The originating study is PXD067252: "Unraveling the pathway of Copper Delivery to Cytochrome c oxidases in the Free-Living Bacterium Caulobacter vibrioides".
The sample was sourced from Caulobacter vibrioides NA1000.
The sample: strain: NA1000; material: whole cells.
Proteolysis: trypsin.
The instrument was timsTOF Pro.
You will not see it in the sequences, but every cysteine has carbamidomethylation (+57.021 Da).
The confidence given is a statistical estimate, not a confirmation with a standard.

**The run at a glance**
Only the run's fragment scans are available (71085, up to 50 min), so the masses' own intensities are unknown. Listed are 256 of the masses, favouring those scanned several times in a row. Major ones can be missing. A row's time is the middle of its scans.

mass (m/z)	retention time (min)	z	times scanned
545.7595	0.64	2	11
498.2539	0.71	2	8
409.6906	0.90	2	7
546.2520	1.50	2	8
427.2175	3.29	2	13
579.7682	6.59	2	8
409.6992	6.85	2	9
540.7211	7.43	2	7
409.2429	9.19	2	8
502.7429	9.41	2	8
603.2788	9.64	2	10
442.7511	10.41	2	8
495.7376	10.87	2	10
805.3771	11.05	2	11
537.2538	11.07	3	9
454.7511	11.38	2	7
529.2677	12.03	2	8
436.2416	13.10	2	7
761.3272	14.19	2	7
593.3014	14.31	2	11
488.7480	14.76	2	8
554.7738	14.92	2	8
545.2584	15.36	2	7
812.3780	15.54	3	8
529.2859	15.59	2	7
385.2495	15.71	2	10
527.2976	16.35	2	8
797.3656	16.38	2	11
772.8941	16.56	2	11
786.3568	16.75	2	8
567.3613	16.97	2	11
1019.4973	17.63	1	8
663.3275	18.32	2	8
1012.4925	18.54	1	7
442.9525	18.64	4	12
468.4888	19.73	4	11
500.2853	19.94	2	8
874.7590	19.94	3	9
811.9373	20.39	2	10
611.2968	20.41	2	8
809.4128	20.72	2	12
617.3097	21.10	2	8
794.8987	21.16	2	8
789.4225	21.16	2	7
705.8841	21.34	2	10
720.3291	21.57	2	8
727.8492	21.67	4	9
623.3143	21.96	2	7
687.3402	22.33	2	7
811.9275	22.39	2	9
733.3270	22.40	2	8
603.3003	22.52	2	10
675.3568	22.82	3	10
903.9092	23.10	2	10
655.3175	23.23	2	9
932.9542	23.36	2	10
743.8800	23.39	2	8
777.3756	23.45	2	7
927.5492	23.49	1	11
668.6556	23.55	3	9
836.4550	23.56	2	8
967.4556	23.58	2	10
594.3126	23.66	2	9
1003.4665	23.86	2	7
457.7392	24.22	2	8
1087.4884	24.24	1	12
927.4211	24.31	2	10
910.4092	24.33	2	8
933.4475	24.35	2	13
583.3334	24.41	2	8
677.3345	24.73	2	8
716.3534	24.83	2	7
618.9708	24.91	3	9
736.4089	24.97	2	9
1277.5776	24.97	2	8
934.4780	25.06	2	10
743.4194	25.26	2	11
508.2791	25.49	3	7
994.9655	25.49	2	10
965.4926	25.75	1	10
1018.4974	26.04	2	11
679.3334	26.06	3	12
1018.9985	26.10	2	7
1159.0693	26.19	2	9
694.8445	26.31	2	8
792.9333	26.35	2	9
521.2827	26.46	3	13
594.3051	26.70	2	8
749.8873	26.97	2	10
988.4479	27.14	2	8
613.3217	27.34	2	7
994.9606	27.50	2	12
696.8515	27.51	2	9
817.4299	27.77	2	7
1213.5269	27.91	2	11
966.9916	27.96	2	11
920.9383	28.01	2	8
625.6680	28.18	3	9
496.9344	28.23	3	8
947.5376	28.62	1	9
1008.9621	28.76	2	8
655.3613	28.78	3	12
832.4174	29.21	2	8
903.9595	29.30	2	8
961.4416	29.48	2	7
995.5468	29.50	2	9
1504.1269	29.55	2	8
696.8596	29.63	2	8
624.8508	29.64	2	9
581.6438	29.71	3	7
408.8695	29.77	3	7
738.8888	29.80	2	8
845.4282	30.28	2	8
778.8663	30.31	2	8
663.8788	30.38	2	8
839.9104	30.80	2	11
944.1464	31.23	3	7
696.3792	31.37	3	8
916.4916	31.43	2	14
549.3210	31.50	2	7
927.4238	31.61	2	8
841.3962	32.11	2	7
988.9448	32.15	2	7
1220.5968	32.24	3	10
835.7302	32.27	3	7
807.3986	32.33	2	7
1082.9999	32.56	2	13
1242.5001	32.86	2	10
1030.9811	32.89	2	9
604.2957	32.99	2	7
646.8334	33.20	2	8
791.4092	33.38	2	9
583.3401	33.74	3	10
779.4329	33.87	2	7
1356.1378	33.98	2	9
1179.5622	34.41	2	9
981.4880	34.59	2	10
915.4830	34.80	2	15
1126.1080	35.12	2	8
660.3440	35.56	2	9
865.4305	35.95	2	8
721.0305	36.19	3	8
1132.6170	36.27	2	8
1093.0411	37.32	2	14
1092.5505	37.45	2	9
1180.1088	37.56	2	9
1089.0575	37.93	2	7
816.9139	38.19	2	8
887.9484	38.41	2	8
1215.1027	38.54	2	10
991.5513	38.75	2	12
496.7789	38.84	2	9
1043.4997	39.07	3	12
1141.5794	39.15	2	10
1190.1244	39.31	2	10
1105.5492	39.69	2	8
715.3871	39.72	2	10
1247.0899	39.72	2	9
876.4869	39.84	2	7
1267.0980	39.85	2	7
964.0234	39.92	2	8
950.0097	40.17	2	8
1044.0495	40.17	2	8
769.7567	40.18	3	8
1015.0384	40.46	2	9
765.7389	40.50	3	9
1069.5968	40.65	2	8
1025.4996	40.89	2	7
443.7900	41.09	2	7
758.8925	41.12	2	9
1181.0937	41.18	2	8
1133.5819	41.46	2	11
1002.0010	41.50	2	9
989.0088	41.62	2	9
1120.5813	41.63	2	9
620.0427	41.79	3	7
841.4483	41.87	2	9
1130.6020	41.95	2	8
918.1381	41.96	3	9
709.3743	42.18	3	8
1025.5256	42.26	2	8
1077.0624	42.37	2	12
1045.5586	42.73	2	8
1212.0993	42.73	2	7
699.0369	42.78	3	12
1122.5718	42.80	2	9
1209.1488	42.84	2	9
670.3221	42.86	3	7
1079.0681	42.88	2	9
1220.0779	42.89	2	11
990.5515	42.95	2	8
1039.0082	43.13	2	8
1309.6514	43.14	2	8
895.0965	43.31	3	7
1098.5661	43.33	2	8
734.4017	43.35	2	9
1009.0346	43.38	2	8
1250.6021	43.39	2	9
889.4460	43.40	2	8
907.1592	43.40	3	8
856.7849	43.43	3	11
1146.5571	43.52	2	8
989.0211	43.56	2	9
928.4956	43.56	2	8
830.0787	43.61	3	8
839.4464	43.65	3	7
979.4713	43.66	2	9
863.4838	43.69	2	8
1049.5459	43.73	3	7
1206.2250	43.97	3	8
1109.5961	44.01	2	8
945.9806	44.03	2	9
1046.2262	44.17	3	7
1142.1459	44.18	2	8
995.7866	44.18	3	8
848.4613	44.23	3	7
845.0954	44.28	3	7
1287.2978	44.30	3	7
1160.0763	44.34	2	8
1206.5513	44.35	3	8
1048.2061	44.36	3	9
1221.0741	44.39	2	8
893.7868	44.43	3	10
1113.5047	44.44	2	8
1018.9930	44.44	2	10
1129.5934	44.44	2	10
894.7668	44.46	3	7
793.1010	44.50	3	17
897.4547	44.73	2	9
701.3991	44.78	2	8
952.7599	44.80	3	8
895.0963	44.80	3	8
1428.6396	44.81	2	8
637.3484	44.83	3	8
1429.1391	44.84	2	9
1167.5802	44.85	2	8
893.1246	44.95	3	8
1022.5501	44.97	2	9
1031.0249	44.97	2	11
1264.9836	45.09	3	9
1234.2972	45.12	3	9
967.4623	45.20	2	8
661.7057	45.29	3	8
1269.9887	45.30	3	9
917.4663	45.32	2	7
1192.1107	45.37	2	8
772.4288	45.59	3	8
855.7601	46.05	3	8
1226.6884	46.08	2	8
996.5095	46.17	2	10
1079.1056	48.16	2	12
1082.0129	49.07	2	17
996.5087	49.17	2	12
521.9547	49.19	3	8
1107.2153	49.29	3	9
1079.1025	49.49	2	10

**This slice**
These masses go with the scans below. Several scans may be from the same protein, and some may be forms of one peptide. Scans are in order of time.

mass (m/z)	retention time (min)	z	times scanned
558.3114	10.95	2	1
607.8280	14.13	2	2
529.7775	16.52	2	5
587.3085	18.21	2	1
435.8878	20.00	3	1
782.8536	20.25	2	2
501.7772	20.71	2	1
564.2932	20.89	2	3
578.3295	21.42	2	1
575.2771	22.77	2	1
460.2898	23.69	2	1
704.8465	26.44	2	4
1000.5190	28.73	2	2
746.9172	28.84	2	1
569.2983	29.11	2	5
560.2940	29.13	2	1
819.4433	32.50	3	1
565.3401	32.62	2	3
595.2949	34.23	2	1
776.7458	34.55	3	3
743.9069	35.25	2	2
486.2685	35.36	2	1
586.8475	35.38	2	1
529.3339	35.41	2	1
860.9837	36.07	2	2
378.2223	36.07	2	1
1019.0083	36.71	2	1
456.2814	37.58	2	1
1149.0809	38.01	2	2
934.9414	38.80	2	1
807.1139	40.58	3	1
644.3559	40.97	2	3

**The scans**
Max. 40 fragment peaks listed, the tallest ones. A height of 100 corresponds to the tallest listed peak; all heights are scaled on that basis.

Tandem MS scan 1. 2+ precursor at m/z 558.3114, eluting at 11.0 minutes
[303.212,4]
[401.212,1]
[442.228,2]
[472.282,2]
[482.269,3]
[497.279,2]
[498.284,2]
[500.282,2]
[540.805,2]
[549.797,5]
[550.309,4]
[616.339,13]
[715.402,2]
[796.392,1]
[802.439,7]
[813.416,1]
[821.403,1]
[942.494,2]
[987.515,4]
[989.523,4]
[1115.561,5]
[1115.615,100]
Identified fragments: 303.21: y2; 401.21: b5; 442.23: PSEK internal; 472.28: a6; 482.27: b6-H2O; 500.28: b6; 549.80: precursor-NH3²⁺; 616.34: y5; 715.40: y6; 802.44: y7; 813.42: b9; 987.52: y10; 1115.62: precursor
Ranked matches: {"KGGASVPSEKR": "high"}
Protein: General stress protein GsiB (CCNA_01236, A0A0H3C7G4)

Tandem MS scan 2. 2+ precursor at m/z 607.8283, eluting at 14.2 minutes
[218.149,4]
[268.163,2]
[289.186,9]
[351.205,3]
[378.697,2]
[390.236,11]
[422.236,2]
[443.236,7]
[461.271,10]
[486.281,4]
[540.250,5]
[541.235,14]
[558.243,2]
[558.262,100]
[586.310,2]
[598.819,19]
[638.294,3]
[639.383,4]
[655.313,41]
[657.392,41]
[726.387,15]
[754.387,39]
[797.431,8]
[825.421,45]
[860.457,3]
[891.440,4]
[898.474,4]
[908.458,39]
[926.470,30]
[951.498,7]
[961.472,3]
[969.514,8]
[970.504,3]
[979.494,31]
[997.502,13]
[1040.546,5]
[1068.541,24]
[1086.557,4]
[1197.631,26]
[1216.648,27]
Identified fragments: 218.15: y2; 268.16: PVA internal; 289.19: y3; 390.24: y4; 443.24: b4; 461.27: y5; 540.25: b5-H2O; 541.24: b5-NH3; 558.26: b5; 598.82: precursor-H2O²⁺; 638.29: b6-NH3; 639.38: y7-H2O; 655.31: b6; 657.39: y7; 726.39: a7; 754.39: b7; 825.42: b8; 898.47: a9; 908.46: b9-H2O; 926.47: b9; 969.51: a10; 979.49: b10-H2O; 997.50: b10; 1040.55: y11-H2O; 1068.54: b11
Ranked matches: {"RQASDPVATAAK": "high"}
Protein: Small ribosomal subunit protein uS2 (rpsB, B8GWS3)

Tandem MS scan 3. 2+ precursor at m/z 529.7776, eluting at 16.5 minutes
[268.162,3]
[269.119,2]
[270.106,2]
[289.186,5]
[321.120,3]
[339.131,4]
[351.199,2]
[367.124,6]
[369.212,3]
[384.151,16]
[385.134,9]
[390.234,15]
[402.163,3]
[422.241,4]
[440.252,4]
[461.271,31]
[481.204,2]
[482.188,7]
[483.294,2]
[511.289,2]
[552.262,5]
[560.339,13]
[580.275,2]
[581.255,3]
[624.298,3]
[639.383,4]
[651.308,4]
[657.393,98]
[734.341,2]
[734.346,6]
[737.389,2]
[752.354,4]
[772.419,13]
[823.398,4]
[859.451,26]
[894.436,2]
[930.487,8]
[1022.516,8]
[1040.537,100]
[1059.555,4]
Against scan 2, this peptide measures about 156.10 Da lighter. The peaks in common include scan 2's y3, y4, y5 and y7. Moved by the same mass: that scan's b5 to 402.16 (b4 here).
Identified fragments: 270.11: b3-NH3; 289.19: y3; 369.21: PVAT internal; 384.15: b4-H2O; 385.13: b4-NH3; 390.23: y4; 402.16: b4; 440.25: PVATA internal; 461.27: y5; 481.20: b5-H2O; 482.19: b5-NH3; 511.29: PVATAA internal; 560.34: y6; 580.28: b6-H2O; 581.26: b6-NH3; 639.38: y7-H2O; 651.31: b7-H2O; 657.39: y7; 752.35: b8-H2O; 772.42: y8; 823.40: b9-H2O; 859.45: y9; 894.44: b10-H2O; 930.49: y10
Ranked matches: {"QASDPVATAAK": "high"}
Protein: Small ribosomal subunit protein uS2 (rpsB, B8GWS3)

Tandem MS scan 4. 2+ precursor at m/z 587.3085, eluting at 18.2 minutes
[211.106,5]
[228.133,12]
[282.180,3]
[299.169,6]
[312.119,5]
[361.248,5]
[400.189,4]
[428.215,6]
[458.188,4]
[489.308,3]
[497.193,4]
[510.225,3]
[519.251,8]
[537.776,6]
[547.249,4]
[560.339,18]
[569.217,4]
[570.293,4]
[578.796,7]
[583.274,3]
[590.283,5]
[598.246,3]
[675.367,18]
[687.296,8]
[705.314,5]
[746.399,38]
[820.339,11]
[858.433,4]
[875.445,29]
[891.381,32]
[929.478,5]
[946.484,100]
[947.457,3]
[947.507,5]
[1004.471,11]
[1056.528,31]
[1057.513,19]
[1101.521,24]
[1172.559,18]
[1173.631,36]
Identified fragments: 211.11: b2-NH3; 228.13: b2; 299.17: b3; 361.25: y3; 428.22: b4; 489.31: y4; 537.78: y10²⁺; 560.34: y5; 578.80: precursor-NH3²⁺; 675.37: y6; 746.40: y7; 858.43: y8-NH3; 875.45: y8; 946.48: y9; 1056.53: y10-H2O; 1057.51: y10-NH3
Ranked matches: {"VQAEADAQTIK": "high"}
Protein: Beta-lactamase family protein (CCNA_03183, A0A0H3CE61)

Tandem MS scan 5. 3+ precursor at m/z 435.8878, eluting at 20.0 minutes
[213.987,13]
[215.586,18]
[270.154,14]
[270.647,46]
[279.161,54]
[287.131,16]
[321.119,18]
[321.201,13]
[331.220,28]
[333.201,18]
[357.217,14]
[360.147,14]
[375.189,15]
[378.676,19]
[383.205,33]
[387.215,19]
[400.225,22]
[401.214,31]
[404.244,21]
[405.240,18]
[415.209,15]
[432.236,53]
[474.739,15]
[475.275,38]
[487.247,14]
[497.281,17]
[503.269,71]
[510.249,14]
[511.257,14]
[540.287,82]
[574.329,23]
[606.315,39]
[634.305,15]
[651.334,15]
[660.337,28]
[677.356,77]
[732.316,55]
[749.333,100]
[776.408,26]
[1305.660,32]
Identified fragments: 270.15: y4-H2O²⁺; 270.65: y4-NH3²⁺; 279.16: y4²⁺; 331.22: y2; 333.20: a3; 383.21: PER internal; 415.21: b4-NH3; 432.24: b4; 475.28: a5; 503.27: b5; 540.29: y4-NH3; 606.32: a6; 634.31: b6; 732.32: b7-NH3; 749.33: b7
Ranked matches: {"RGFAAMDPERR": "high"}
Protein: General stress protein GsiB (CCNA_01236, A0A0H3C7G4)

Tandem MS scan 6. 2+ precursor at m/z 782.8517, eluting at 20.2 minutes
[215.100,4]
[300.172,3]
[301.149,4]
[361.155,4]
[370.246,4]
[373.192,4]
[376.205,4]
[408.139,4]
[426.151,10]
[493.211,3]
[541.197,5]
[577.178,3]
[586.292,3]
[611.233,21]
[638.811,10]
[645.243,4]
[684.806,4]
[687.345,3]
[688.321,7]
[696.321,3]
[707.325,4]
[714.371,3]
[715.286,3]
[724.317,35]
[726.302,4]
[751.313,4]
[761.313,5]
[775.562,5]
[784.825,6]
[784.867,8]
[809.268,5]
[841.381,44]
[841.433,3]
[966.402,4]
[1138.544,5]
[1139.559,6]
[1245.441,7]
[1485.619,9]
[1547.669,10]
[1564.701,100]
Identified fragments: 408.14: b3-H2O; 426.15: b3; 493.21: y4; 611.23: b5; 638.81: y12²⁺; 696.32: a6; 724.32: b6; 841.38: y8; 1139.56: y11; 1564.70: precursor
Ranked matches: {"CQHNALPGPPCDAK": "fairly high"}
Protein: Cytochrome c family protein (CCNA_00593, A0A0H3C5U3)

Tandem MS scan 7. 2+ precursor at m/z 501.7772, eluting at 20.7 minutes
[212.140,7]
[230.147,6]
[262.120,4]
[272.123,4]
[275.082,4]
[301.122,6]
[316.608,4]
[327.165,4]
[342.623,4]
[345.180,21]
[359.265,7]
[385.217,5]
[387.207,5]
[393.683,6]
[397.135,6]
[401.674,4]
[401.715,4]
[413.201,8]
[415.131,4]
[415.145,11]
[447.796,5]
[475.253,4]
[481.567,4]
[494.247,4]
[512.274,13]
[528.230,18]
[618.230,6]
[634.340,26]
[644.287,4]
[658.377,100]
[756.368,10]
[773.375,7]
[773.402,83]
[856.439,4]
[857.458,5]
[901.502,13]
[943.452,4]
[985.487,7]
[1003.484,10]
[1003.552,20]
Identified fragments: nothing assigned
Ranked matches: unidentified

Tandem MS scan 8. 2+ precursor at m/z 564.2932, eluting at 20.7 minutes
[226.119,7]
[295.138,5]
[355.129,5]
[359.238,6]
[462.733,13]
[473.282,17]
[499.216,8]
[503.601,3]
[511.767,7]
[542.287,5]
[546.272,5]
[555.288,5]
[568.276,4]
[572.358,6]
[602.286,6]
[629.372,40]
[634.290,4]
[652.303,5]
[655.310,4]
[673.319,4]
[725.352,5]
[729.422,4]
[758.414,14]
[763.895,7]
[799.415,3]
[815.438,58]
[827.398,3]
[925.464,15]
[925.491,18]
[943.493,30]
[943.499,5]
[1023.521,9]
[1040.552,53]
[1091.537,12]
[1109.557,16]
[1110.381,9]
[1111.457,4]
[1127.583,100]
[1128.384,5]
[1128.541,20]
Identified fragments: 226.12: PQ internal; 295.14: b3-H2O; 359.24: y3; 473.28: y4; 499.22: b5; 511.77: y10-H2O²⁺; 555.29: precursor-H2O²⁺; 568.28: PQGEGV internal; 572.36: y5; 629.37: y6; 655.31: b7; 758.41: y7; 815.44: y8; 925.49: y9-H2O; 943.49: y9; 1023.52: y10-NH3; 1040.55: y10; 1127.58: precursor
Ranked matches: {"SPQGEGVNLAR": "high"}
Protein: Photosystem II stability/assembly factor-like protein (CCNA_00534, A0A0H3C720)

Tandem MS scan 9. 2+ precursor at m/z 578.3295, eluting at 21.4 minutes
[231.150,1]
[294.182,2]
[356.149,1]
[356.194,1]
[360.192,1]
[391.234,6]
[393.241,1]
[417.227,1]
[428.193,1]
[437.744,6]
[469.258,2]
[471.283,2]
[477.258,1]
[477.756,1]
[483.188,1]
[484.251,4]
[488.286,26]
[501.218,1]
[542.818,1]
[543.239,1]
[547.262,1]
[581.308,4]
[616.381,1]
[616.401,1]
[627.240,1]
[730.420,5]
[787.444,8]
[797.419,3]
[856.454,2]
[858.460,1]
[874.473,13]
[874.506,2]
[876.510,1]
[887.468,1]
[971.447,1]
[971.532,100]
Identified fragments: 294.18: y2; 391.23: y3; 437.74: y8²⁺; 477.26: y9-H2O²⁺; 477.76: y9-NH3²⁺; 484.25: PSGNK internal; 488.29: y4; 542.82: y10²⁺; 581.31: PSGNKP internal; 616.38: y5; 730.42: y6; 787.44: y7; 856.45: y8-H2O; 874.47: y8; 971.53: y9
Ranked matches: {"AIPSGNKPPFK": "high"}
Protein: Stomatin/prohibitin-related protein (CCNA_02619, A0A0H3CA87)

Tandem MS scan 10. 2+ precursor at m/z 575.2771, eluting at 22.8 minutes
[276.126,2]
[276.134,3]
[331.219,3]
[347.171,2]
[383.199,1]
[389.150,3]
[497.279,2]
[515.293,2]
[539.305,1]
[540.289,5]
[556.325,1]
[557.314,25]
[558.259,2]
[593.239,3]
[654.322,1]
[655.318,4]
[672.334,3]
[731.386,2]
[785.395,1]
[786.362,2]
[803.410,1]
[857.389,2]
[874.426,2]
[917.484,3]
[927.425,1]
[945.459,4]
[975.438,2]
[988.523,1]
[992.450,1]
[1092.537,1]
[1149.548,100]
Relative to scan 5, this peptide measures about 156.10 Da lighter. Shared peaks include scan 5's y2. Shifted by that mass: that scan's b4 to 276.13 (b3 here), b5 to 347.17 (b4 here), b7 to 593.24 (b6 here).
Identified fragments: 276.13: b3; 331.22: y2; 347.17: b4; 389.15: AAMD internal; 539.31: y4-H2O; 540.29: y4-NH3; 557.31: y4; 593.24: b6; 654.32: y5-H2O; 655.32: y5-NH3; 672.33: y5; 786.36: y6-NH3; 857.39: y7-NH3; 874.43: y7; 945.46: y8; 975.44: b9; 1092.54: y9; 1149.55: precursor
Ranked matches: {"GFAAMDPERR": "high"}
Protein: General stress protein GsiB (CCNA_01236, A0A0H3C7G4)

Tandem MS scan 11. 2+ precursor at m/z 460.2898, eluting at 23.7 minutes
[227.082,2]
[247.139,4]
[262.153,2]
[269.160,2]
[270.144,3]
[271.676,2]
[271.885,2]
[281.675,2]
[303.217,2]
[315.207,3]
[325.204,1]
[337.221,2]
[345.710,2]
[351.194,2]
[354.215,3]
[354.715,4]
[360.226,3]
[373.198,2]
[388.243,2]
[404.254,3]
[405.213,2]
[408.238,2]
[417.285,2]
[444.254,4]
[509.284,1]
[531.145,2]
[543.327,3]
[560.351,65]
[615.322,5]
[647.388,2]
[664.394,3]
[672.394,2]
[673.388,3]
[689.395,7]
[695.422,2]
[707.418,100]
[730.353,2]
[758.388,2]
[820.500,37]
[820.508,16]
Identified fragments: 271.68: y5-H2O²⁺; 303.22: y2; 354.22: y6²⁺; 360.23: b3; 404.25: y3; 405.21: FVGT internal; 444.25: y4-NH3; 543.33: y5-NH3; 560.35: y5; 707.42: y6; 820.50: y7
Ranked matches: {"VLFVGTKR": "high"}
Protein: Small ribosomal subunit protein uS2 (rpsB, B8GWS3)

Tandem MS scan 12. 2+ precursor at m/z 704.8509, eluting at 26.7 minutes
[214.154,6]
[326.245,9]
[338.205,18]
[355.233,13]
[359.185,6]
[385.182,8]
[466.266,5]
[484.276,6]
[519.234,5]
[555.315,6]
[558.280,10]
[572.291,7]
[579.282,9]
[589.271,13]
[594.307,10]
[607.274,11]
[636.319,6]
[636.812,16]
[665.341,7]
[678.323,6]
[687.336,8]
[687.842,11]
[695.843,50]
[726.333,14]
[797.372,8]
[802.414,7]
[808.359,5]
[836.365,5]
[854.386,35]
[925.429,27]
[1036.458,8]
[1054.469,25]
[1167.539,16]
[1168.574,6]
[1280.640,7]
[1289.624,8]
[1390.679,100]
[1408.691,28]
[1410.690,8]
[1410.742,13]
Identified fragments: 214.15: a2; 338.21: b3-NH3; 355.23: b3; 385.18: y3; 466.27: b4-H2O; 484.28: b4; 519.23: y10-NH3²⁺; 555.32: b5; 572.29: b11-H2O²⁺; 589.27: y5; 636.32: b12-H2O²⁺; 636.81: b12-NH3²⁺; 695.84: precursor-H2O²⁺; 726.33: y6; 797.37: y7; 802.41: b8-H2O; 836.37: y8-H2O; 854.39: y8; 925.43: y9; 1036.46: y10-H2O; 1054.47: y10; 1167.54: y11; 1280.64: y12; 1289.62: b12; 1408.69: precursor
Ranked matches: {"QLLEAGAHFGHQT": "high"}
Protein: Small ribosomal subunit protein uS2 (rpsB, B8GWS3)

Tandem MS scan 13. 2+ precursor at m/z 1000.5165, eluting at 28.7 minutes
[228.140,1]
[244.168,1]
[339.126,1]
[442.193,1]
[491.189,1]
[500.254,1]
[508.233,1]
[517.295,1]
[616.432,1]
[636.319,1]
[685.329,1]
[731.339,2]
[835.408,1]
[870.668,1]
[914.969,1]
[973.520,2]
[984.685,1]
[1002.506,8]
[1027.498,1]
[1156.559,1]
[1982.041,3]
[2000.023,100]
Identified fragments: 244.17: y2; 517.30: y5; 685.33: b7; 973.52: y10; 1027.50: b10; 2000.02: precursor
Ranked matches: {"VQAEADAQTIKDAAAATTPK": "low"}
Protein: Beta-lactamase family protein (CCNA_03183, A0A0H3CE61), if the peptide is right

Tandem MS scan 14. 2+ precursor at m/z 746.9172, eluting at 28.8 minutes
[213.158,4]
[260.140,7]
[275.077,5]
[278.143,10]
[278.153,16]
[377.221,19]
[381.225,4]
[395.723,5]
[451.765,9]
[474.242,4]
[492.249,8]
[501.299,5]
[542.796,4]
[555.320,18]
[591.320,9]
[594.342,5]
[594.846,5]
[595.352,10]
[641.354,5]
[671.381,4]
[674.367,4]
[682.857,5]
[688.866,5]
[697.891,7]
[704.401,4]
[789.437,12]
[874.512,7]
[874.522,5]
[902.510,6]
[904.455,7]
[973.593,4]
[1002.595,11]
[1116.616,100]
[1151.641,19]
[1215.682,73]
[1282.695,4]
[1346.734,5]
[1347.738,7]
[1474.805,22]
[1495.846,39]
Identified fragments: 213.16: b2; 260.14: y2-H2O; 278.15: y2; 377.22: y3; 451.77: b8²⁺; 474.24: y4-H2O; 492.25: y4; 501.30: b9²⁺; 555.32: b5; 591.32: y5; 688.87: y12-NH3²⁺; 704.40: y6; 789.44: b7; 874.52: a8; 902.51: b8; 1116.62: b10; 1151.64: y10; 1215.68: b11; 1346.73: b12; 1347.74: b12 isotope
Ranked matches: {"VLEGRPHIVDVMK": "high"}
Protein: Carbamoyl phosphate synthase large chain (carB, Q9A4D6)

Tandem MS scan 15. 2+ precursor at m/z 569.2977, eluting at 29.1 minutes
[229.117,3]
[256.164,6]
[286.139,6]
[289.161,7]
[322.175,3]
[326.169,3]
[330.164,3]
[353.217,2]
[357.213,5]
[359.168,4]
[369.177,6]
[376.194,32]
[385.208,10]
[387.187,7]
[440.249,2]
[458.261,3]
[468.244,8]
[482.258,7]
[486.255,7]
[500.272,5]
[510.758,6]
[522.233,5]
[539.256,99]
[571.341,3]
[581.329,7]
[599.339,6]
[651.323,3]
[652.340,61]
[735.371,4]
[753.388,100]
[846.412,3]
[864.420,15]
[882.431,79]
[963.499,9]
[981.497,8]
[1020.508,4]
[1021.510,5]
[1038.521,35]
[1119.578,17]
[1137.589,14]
Identified fragments: 229.12: VE internal; 256.16: b3; 286.14: GVE internal; 289.16: y3; 330.16: VET internal; 357.21: a4; 359.17: y4-NH3; 376.19: y4; 385.21: b4; 387.19: GVET internal; 458.26: a5; 468.24: b5-H2O; 486.26: b5; 510.76: y10-H2O²⁺; 522.23: y5-NH3; 539.26: y5; 571.34: a6; 581.33: b6-H2O; 599.34: b6; 652.34: y6; 735.37: y7-H2O; 753.39: y7; 864.42: y8-H2O; 882.43: y8; 981.50: y9; 1020.51: y10-H2O; 1038.52: y10; 1137.59: precursor
Ranked matches: {"VGVETLYSGGR": "high"}
Protein: Stomatin/prohibitin-related protein (CCNA_02619, A0A0H3CA87)

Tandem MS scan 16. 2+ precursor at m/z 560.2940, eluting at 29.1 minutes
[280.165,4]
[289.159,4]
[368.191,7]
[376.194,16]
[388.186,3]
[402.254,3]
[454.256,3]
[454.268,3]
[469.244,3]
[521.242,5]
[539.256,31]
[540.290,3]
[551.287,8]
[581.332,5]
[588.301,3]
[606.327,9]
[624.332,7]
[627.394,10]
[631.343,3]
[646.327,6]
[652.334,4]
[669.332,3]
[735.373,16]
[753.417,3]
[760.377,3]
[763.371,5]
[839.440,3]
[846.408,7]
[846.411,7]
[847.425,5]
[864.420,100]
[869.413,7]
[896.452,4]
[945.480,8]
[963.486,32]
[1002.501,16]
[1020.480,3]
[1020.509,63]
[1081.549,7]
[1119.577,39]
Against scan 15, the neutral mass is about 18.01 Da lighter. Shared peaks include scan 15's y3, y4, y5 and y6. Moved by the same mass: scan 15's b6 to 581.33, y7 to 735.37, y8 to 864.42, y9 to 963.49, y10 to 1020.51.
Identified fragments: 289.16: y3; 368.19: y7²⁺; 376.19: y4; 521.24: y5-H2O; 539.26: y5; 551.29: precursor-H2O²⁺; 581.33: b6; 652.33: y6; 735.37: y7; 846.41: y8-H2O; 864.42: y8; 963.49: y9; 1002.50: y10-H2O; 1020.51: y10; 1119.58: precursor
Ranked matches: {"VGVET[Dehydrated]LYSGGR": "fairly high"}
Protein: Stomatin/prohibitin-related protein (CCNA_02619, A0A0H3CA87)

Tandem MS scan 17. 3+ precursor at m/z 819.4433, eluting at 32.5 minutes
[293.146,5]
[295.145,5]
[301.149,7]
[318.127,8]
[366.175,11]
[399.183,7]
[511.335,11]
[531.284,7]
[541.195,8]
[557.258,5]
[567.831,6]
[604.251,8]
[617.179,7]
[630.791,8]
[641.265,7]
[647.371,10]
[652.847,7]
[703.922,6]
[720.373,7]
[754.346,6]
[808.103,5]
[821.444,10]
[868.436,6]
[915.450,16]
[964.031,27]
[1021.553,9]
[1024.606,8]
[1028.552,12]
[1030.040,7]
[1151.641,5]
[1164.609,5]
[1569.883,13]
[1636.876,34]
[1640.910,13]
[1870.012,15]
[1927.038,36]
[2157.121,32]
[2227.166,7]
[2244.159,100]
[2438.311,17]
Identified fragments: 301.15: TQA internal; 318.13: STE internal; 366.18: VEH internal; 511.34: y4; 647.37: y12²⁺; 703.92: y13²⁺; 964.03: y18²⁺; 1028.55: y19²⁺; 1151.64: y10; 1569.88: y14; 1640.91: y15; 1870.01: y17; 1927.04: y18; 2157.12: y20; 2227.17: y21-NH3; 2244.16: y21
Ranked matches: {"VLSTEGTQAYLAAQGVQVEHVKK": "high"}
Protein: Carbamoyl phosphate synthase large chain (carB, Q9A4D6)

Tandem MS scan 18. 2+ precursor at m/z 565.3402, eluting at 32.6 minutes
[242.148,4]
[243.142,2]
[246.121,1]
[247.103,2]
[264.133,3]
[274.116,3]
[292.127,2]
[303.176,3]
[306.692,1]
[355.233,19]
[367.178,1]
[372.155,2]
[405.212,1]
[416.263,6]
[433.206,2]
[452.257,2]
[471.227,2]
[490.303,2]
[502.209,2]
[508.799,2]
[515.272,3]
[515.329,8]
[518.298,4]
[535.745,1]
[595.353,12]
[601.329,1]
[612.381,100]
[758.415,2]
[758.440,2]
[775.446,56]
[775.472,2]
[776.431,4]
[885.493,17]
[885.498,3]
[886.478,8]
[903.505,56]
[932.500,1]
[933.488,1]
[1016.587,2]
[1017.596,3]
Identified fragments: 242.15: IQ internal; 264.13: QY-CO internal; 292.13: QY internal; 303.18: y2; 306.69: y5²⁺; 355.23: b3; 405.21: IQY internal; 416.26: y3; 452.26: y7²⁺; 490.30: a4; 508.80: y8²⁺; 515.33: y4; 518.30: b4; 595.35: y5-NH3; 612.38: y5; 758.42: y6-NH3; 775.45: y6; 886.48: y7-NH3; 903.51: y7; 1016.59: y8
Ranked matches: {"IIQYPVIQR": "high"}
Protein: Stomatin/prohibitin-related protein (CCNA_02619, A0A0H3CA87)

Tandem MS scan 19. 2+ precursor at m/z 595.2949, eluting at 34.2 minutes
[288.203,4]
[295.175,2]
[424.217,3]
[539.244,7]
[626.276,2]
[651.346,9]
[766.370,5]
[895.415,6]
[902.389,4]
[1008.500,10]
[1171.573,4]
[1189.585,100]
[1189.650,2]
Identified fragments: nothing assigned
Ranked matches: no confident match

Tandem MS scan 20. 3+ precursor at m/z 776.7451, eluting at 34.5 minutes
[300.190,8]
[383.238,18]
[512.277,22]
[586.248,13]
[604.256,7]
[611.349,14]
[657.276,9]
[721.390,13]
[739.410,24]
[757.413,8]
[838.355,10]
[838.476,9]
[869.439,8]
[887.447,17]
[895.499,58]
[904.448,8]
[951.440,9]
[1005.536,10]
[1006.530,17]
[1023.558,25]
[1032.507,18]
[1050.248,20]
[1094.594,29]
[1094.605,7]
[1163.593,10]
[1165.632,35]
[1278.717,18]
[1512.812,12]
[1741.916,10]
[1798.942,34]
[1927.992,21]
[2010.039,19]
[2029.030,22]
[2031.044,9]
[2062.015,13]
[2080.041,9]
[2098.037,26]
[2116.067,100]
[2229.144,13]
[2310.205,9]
Against scan 17, this peptide measures about 128.09 Da lighter. Moved by the same mass: scan 17's y4 to 383.24 (y3 here), y10 to 1023.56 (y9 here), y15 to 1512.81 (y14 here), y17 to 1741.92 (y16 here), y18 to 1798.94 (y17 here).
Identified fragments: 300.19: b3; 383.24: y3; 512.28: y4; 611.35: y5; 721.39: y13²⁺; 739.41: y6; 838.48: y7; 869.44: b9-H2O; 887.45: b9; 895.50: y8; 1005.54: y9-H2O; 1006.53: y9-NH3; 1023.56: y9; 1032.51: b10-H2O; 1094.59: y10; 1163.59: b11; 1165.63: y11; 1278.72: y12; 1512.81: y14; 1741.92: y16; 1798.94: y17; 1927.99: y18; 2029.03: y19; 2098.04: y20-H2O; 2116.07: y20; 2229.14: y21
Ranked matches: {"VLSTEGTQAYLAAQGVQVEHVK": "high"}
Protein: Carbamoyl phosphate synthase large chain (carB, Q9A4D6)

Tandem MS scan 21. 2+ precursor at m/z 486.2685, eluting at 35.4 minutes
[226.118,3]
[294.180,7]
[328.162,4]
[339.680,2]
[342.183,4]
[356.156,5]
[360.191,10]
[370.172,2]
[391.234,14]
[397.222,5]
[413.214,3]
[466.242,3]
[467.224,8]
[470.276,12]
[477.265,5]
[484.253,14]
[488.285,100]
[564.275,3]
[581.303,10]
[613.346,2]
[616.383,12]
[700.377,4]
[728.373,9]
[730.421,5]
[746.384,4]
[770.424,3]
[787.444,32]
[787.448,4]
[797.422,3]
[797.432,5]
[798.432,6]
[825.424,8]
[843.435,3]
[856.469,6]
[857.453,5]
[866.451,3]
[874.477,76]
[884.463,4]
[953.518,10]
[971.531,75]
Compared with scan 9, this peptide measures about 184.12 Da lighter. Recurring here: that scan's y2, y3, y4, y5, y6, y7 and y8.
Identified fragments: 294.18: y2; 328.16: a4; 339.68: b7²⁺; 342.18: PPF internal; 356.16: b4; 391.23: y3; 397.22: GNKP internal; 413.21: b8²⁺; 466.24: b5-H2O; 467.22: b5-NH3; 470.28: y4-H2O; 477.27: precursor-H2O²⁺; 484.25: b5; 488.29: y4; 564.28: b6-NH3; 581.30: b6; 616.38: y5; 730.42: y6; 770.42: y7-NH3; 787.45: y7; 797.43: a8; 825.42: b8; 856.47: y8-H2O; 857.45: y8-NH3; 874.48: y8; 971.53: precursor
Ranked matches: {"PSGNKPPFK": "high"}
Protein: Stomatin/prohibitin-related protein (CCNA_02619, A0A0H3CA87)

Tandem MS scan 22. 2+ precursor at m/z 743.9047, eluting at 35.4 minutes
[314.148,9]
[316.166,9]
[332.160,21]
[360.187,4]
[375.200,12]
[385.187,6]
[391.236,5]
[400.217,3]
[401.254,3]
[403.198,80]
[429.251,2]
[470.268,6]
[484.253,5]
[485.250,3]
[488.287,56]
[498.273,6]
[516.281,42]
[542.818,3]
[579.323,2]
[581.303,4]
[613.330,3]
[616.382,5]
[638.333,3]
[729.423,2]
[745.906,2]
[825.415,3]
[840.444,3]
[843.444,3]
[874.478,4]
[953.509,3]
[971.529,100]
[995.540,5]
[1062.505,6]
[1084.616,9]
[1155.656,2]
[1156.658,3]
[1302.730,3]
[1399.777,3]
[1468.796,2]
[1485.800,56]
Relative to scan 9, this peptide measures about 331.15 Da heavier. Shared peaks include scan 9's y3, y4, y5, y8 and y9.
Identified fragments: 314.15: b3-H2O; 316.17: PFA internal; 332.16: b3; 375.20: a4; 385.19: b4-H2O; 391.24: y3; 403.20: b4; 429.25: PFAI internal; 484.25: PSGNK internal; 488.29: y4; 498.27: b5-H2O; 516.28: b5; 581.30: PSGNKP internal; 613.33: b6; 616.38: y5; 874.48: y8; 971.53: y9; 1084.62: y10; 1155.66: y11; 1156.66: y11 isotope; 1302.73: y12; 1399.78: y13
Ranked matches: {"SPFAIPSGNKPPFK": "high"}
Protein: Stomatin/prohibitin-related protein (CCNA_02619, A0A0H3CA87)

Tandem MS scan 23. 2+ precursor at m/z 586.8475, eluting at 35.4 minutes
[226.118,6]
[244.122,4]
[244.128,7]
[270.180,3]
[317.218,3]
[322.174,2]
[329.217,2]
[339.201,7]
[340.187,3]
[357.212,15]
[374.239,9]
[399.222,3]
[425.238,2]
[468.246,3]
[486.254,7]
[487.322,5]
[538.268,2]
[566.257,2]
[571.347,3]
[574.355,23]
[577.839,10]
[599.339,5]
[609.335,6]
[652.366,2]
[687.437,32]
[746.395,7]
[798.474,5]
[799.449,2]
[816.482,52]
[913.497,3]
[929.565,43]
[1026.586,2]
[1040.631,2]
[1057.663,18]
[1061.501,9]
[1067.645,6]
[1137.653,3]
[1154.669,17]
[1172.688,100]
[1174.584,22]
Identified fragments: 226.12: b2-H2O; 244.13: b2; 317.22: y3; 329.22: a3; 339.20: b3-H2O; 340.19: b3-NH3; 357.21: b3; 374.24: y4; 468.25: b4-H2O; 486.25: b4; 487.32: y5; 571.35: a5; 574.36: y6; 577.84: precursor-H2O²⁺; 599.34: b5; 687.44: y7; 798.47: y8-H2O; 799.45: b7; 816.48: y8; 913.50: b9; 929.57: y9; 1026.59: b10; 1040.63: y10-NH3; 1057.66: y10; 1172.69: precursor
Ranked matches: {"DKLELSLGGIK": "high"}
Protein: Small ribosomal subunit protein uS2 (rpsB, B8GWS3)

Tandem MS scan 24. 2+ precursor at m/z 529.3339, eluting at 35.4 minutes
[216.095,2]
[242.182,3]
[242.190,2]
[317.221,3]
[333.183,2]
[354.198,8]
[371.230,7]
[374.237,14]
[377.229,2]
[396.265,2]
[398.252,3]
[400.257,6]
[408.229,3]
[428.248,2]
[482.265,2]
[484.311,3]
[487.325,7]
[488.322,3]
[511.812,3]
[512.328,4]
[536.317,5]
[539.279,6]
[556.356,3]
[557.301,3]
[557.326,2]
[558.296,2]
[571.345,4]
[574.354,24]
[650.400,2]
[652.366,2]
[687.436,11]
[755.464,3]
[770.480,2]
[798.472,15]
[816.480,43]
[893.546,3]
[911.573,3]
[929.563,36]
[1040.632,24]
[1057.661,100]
Relative to scan 23, the neutral mass is about 115.03 Da lighter. The peaks in common include that scan's y3, y4, y5, y6, y7, y8 and y9. Moved by the same mass: that scan's b3 to 242.19 (b2 here), b4 to 371.23 (b3 here), b5 to 484.31 (b4 here), b9 to 798.47 (b8 here), b10 to 911.57 (b9 here).
Identified fragments: 242.19: b2; 317.22: y3; 354.20: b3-NH3; 371.23: b3; 374.24: y4; 484.31: b4; 487.33: y5; 556.36: y6-H2O; 557.33: y6-NH3; 571.35: b5; 574.35: y6; 687.44: y7; 770.48: a8; 798.47: b8; 816.48: y8; 893.55: b9-H2O; 911.57: b9; 929.56: y9; 1057.66: precursor
Ranked matches: {"KLELSLGGIK": "high"}
Protein: Small ribosomal subunit protein uS2 (rpsB, B8GWS3)

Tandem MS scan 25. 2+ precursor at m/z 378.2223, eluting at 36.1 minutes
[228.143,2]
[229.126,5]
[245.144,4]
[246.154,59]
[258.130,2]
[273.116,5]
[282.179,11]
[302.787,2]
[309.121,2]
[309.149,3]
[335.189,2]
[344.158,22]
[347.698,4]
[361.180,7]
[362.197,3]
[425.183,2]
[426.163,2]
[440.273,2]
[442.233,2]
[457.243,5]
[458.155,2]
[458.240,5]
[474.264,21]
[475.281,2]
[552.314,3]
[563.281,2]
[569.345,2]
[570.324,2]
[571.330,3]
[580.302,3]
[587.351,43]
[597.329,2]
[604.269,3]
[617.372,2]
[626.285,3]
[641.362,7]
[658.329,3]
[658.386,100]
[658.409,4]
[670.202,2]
Identified fragments: 228.14: y2-H2O; 229.13: y2-NH3; 246.15: y2; 282.18: b3; 344.16: y3-NH3; 361.18: y3; 474.26: y4; 570.32: y5-NH3; 587.35: y5; 641.36: y6-NH3; 658.39: y6
Ranked matches: {"PALIDAR": "high"}
Protein: PiuB-family transmembrane transporter (CCNA_03022, A0A0H3CDQ3)

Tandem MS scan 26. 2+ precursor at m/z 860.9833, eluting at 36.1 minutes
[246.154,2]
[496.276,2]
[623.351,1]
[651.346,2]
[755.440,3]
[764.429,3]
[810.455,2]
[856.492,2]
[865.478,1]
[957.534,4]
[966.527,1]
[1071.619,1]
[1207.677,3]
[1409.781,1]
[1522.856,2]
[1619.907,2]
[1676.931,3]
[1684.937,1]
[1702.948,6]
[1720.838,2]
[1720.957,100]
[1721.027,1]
Identified fragments: 246.15: y2; 496.28: b5-H2O; 623.35: a6; 651.35: b6; 755.44: y7; 764.43: b7; 810.46: y15²⁺; 856.49: y8; 865.48: b8; 957.53: y9; 966.53: b9; 1207.68: y11; 1409.78: y13; 1522.86: y14; 1619.91: y15; 1720.96: precursor
Ranked matches: {"TPLTTHLTTPALIDAR": "high"}
Protein: PiuB-family transmembrane transporter (CCNA_03022, A0A0H3CDQ3)

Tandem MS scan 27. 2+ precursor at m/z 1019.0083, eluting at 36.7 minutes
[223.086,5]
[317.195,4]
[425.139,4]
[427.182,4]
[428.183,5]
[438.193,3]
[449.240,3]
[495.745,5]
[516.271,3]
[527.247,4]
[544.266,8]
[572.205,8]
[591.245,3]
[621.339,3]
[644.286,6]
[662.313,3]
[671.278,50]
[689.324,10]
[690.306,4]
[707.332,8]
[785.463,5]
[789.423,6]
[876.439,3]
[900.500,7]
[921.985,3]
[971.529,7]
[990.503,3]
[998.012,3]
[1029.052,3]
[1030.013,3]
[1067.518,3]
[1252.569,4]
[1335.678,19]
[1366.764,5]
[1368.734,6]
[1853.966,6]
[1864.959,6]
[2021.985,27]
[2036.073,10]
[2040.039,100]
Identified fragments: 317.20: y3; 425.14: b4; 572.21: b5; 671.28: b6; 785.46: y9; 900.50: y10; 971.53: y11; 1252.57: b12; 1366.76: y15; 1864.96: y19
Ranked matches: {"DGHDFVPQAVAN[Deamidated]GAAGVLAAR": "fairly high"}
Protein: UDP-N-acetylmuramoyl-tripeptide--D-alanyl-D-alanine ligase (murF, A0A0H3C9K8)

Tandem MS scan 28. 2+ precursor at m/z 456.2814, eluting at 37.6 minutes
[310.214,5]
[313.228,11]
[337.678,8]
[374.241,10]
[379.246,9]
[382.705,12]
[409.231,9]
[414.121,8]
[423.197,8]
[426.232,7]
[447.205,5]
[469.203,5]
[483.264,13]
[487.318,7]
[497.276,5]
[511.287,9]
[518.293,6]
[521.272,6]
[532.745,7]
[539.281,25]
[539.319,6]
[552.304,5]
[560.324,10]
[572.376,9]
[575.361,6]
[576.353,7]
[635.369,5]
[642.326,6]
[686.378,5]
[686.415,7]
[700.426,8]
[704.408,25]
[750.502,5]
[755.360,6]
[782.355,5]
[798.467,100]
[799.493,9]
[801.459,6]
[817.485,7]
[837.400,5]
Identified fragments: 374.24: y4; 487.32: y5; 539.32: y6-NH3; 798.47: y8
Ranked matches: {"LELS[Dehydrated]LGGIK": "very low", "LE[Dehydrated]LSLGGIK": "very low"}
The peaks do not settle the modification site.
Protein: Small ribosomal subunit protein uS2 (rpsB, B8GWS3), if the peptide is right

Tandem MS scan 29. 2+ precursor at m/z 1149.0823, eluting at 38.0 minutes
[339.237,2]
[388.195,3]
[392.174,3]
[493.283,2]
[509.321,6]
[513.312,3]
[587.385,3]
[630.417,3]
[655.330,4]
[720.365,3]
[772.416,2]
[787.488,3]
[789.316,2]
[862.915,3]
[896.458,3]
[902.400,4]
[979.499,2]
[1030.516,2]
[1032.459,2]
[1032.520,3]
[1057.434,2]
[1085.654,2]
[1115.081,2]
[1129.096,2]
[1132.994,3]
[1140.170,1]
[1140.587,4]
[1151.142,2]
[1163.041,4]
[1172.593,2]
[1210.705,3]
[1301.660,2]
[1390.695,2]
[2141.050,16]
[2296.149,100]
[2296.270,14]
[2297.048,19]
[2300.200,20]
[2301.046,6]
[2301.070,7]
Identified fragments: 513.31: y5; 772.42: y7; 1030.52: y10; 1172.59: y12; 1301.66: y13-H2O; 1390.70: y14; 2296.15: precursor
Ranked matches: {"GVPLAAPNEGAFAASNGCVAIGPR picked at isotope +1": "low", "GVPLAAPN[Deamidated]EGAFAASNGCVAIGPR": "very low"}
The extra dalton could be deamidation or an isotope peak.
Protein: Photosystem II stability/assembly factor-like protein (CCNA_00534, A0A0H3C720), if the peptide is right

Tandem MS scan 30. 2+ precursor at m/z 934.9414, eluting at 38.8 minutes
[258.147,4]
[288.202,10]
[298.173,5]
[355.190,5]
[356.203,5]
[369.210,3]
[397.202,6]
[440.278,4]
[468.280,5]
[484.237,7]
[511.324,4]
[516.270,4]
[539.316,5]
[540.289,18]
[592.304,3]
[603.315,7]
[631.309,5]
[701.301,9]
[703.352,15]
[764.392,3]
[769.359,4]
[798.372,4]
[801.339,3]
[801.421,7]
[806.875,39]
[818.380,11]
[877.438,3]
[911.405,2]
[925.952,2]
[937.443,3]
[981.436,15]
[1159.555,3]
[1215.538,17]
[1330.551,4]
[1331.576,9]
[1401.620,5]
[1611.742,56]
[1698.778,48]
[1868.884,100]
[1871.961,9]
Identified fragments: 258.15: b3; 288.20: y2; 369.21: SPLA internal; 468.28: b5; 511.32: a6; 539.32: b6; 540.29: y4; 631.31: PLADFS internal; 701.30: y11²⁺; 703.35: y5; 801.34: y6-NH3; 801.42: b8; 818.38: y6; 925.95: precursor-H2O²⁺; 981.44: y7; 1215.54: y9; 1330.55: y10; 1401.62: y11; 1611.74: y13; 1698.78: y14; 1868.88: precursor
Ranked matches: {"AVSPLADFSYDYHDLR": "high"}
Protein: Beta-lactamase family protein (CCNA_03183, A0A0H3CE61)

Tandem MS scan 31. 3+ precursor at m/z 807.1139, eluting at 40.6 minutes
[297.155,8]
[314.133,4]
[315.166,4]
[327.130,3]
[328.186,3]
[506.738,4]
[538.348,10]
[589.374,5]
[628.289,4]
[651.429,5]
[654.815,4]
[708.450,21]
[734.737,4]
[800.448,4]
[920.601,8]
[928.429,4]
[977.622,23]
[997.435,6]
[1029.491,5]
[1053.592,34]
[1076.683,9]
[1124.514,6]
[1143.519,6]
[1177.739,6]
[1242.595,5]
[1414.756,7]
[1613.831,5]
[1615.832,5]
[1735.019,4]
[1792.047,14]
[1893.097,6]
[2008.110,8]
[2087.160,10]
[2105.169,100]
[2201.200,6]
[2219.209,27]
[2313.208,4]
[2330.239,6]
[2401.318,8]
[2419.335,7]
Identified fragments: 297.16: b3-H2O; 314.13: PDT internal; 315.17: b3; 327.13: NPD internal; 538.35: y4; 589.37: y11²⁺; 628.29: b6; 651.43: y5; 708.45: y6; 920.60: y8; 977.62: y9; 1076.68: y10; 1143.52: b11; 1177.74: y11; 1242.60: b12; 1735.02: y16; 1792.05: y17; 1893.10: y18; 2008.11: y19; 2087.16: y20-H2O; 2105.17: y20; 2201.20: y21-H2O; 2219.21: y21; 2419.34: precursor
Ranked matches: {"VTNPDTGQTTQVTVGLVGLHIIR": "high"}
Protein: Cytochrome c family protein (CCNA_00593, A0A0H3C5U3)

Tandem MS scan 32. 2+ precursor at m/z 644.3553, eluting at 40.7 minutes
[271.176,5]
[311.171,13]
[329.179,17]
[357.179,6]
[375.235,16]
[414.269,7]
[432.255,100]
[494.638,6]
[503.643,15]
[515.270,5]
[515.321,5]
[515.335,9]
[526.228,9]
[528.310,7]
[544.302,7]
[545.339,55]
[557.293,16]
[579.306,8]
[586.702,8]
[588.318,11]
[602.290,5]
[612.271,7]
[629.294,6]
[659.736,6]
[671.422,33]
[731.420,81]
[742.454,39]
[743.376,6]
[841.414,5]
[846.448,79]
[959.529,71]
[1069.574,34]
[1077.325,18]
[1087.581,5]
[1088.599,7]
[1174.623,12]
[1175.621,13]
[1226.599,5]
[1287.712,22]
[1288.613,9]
Identified fragments: 271.18: y2-NH3; 311.17: b3-H2O; 329.18: b3; 357.18: QLD internal; 375.24: y3; 432.26: y4; 528.31: y5-NH3; 544.30: y9²⁺; 545.34: y5; 557.29: b5; 579.31: y10-NH3²⁺; 731.42: y6; 743.38: b6; 846.45: y7; 959.53: y8; 1069.57: y9-H2O; 1087.58: y9; 1174.62: y10; 1175.62: y10 isotope; 1287.71: precursor
Ranked matches: {"ISQLDWIGSIR": "high"}
Protein: Stomatin/prohibitin-related protein (CCNA_02619, A0A0H3CA87)

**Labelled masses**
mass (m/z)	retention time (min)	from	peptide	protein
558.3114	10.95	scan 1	KGGASVPSEKR	General stress protein GsiB (A0A0H3C7G4)
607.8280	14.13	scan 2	RQASDPVATAAK	rpsB
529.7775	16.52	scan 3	QASDPVATAAK	rpsB
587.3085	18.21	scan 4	VQAEADAQTIK	Beta-lactamase family protein (A0A0H3CE61)
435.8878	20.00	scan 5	RGFAAMDPERR	General stress protein GsiB (A0A0H3C7G4)
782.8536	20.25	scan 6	CQHNALPGPPCDAK	Cytochrome c family protein (A0A0H3C5U3)
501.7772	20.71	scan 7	unlabelled	-
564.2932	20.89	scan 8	SPQGEGVNLAR	Photosystem II stability/assembly factor-like protein (A0A0H3C720)
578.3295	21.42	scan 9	AIPSGNKPPFK	Stomatin/prohibitin-related protein (A0A0H3CA87)
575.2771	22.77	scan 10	GFAAMDPERR	General stress protein GsiB (A0A0H3C7G4)
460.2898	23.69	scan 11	VLFVGTKR	rpsB
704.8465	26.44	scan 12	QLLEAGAHFGHQT	rpsB
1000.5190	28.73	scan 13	VQAEADAQTIKDAAAATTPK (uncertain)	Beta-lactamase family protein (A0A0H3CE61), if the peptide is right
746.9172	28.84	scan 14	VLEGRPHIVDVMK	carB
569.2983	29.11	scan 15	VGVETLYSGGR	Stomatin/prohibitin-related protein (A0A0H3CA87)
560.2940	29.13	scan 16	VGVET[Dehydrated]LYSGGR	Stomatin/prohibitin-related protein (A0A0H3CA87)
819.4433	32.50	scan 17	VLSTEGTQAYLAAQGVQVEHVKK	carB
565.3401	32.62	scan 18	IIQYPVIQR	Stomatin/prohibitin-related protein (A0A0H3CA87)
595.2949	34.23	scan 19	unlabelled	-
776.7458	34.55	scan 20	VLSTEGTQAYLAAQGVQVEHVK	carB
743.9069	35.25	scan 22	SPFAIPSGNKPPFK	Stomatin/prohibitin-related protein (A0A0H3CA87)
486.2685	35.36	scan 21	PSGNKPPFK	Stomatin/prohibitin-related protein (A0A0H3CA87)
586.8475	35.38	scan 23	DKLELSLGGIK	rpsB
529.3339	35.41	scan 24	KLELSLGGIK	rpsB
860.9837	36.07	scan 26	TPLTTHLTTPALIDAR	PiuB-family transmembrane transporter (A0A0H3CDQ3)
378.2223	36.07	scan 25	PALIDAR	PiuB-family transmembrane transporter (A0A0H3CDQ3)
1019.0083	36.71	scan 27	DGHDFVPQAVAN[Deamidated]GAAGVLAAR	murF
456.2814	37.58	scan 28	LELS[Dehydrated]LGGIK (only a guess)	rpsB, if the peptide is right
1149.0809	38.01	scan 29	GVPLAAPNEGAFAASNGCVAIGPR picked at isotope +1 (uncertain)	Photosystem II stability/assembly factor-like protein (A0A0H3C720), if the peptide is right
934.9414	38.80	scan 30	AVSPLADFSYDYHDLR	Beta-lactamase family protein (A0A0H3CE61)
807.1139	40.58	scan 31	VTNPDTGQTTQVTVGLVGLHIIR	Cytochrome c family protein (A0A0H3C5U3)
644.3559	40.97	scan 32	ISQLDWIGSIR	Stomatin/prohibitin-related protein (A0A0H3CA87)

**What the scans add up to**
- Scans 1, 5 and 10: 3 peptides of General stress protein GsiB (CCNA_01236, A0A0H3C7G4). These scans cover residues 21-31 and 37-47 of its 77 residues.
- Scans 2, 3, 11, 12, 23 and 24: 6 peptides of Small ribosomal subunit protein uS2 (rpsB, B8GWS3). These scans cover residues 10-22, 69-87 and 143-153 of its 268 residues. Scan 28 may belong here too.
- Scans 4 and 30: 2 peptides of Beta-lactamase family protein (CCNA_03183, A0A0H3CE61). These scans cover residues 407-417 and 516-531 of its 536 residues. Scan 13 may belong here too.
- Scans 6 and 31: 2 peptides of Cytochrome c family protein (CCNA_00593, A0A0H3C5U3). These scans cover residues 281-303 and 364-377 of its 527 residues.
- Scans 9, 15, 16, 18, 21, 22 and 32: 6 peptides of Stomatin/prohibitin-related protein (CCNA_02619, A0A0H3CA87). These scans cover residues 4-17, 87-95, 172-182 and 204-214 of its 301 residues.
- Scans 14, 17 and 20: 3 peptides of Carbamoyl phosphate synthase large chain (carB, Q9A4D6). These scans cover residues 997-1032 of its 1099 residues.
- Scans 25 and 26: 2 peptides of PiuB-family transmembrane transporter (CCNA_03022, A0A0H3CDQ3). These scans cover residues 316-331 of its 394 residues.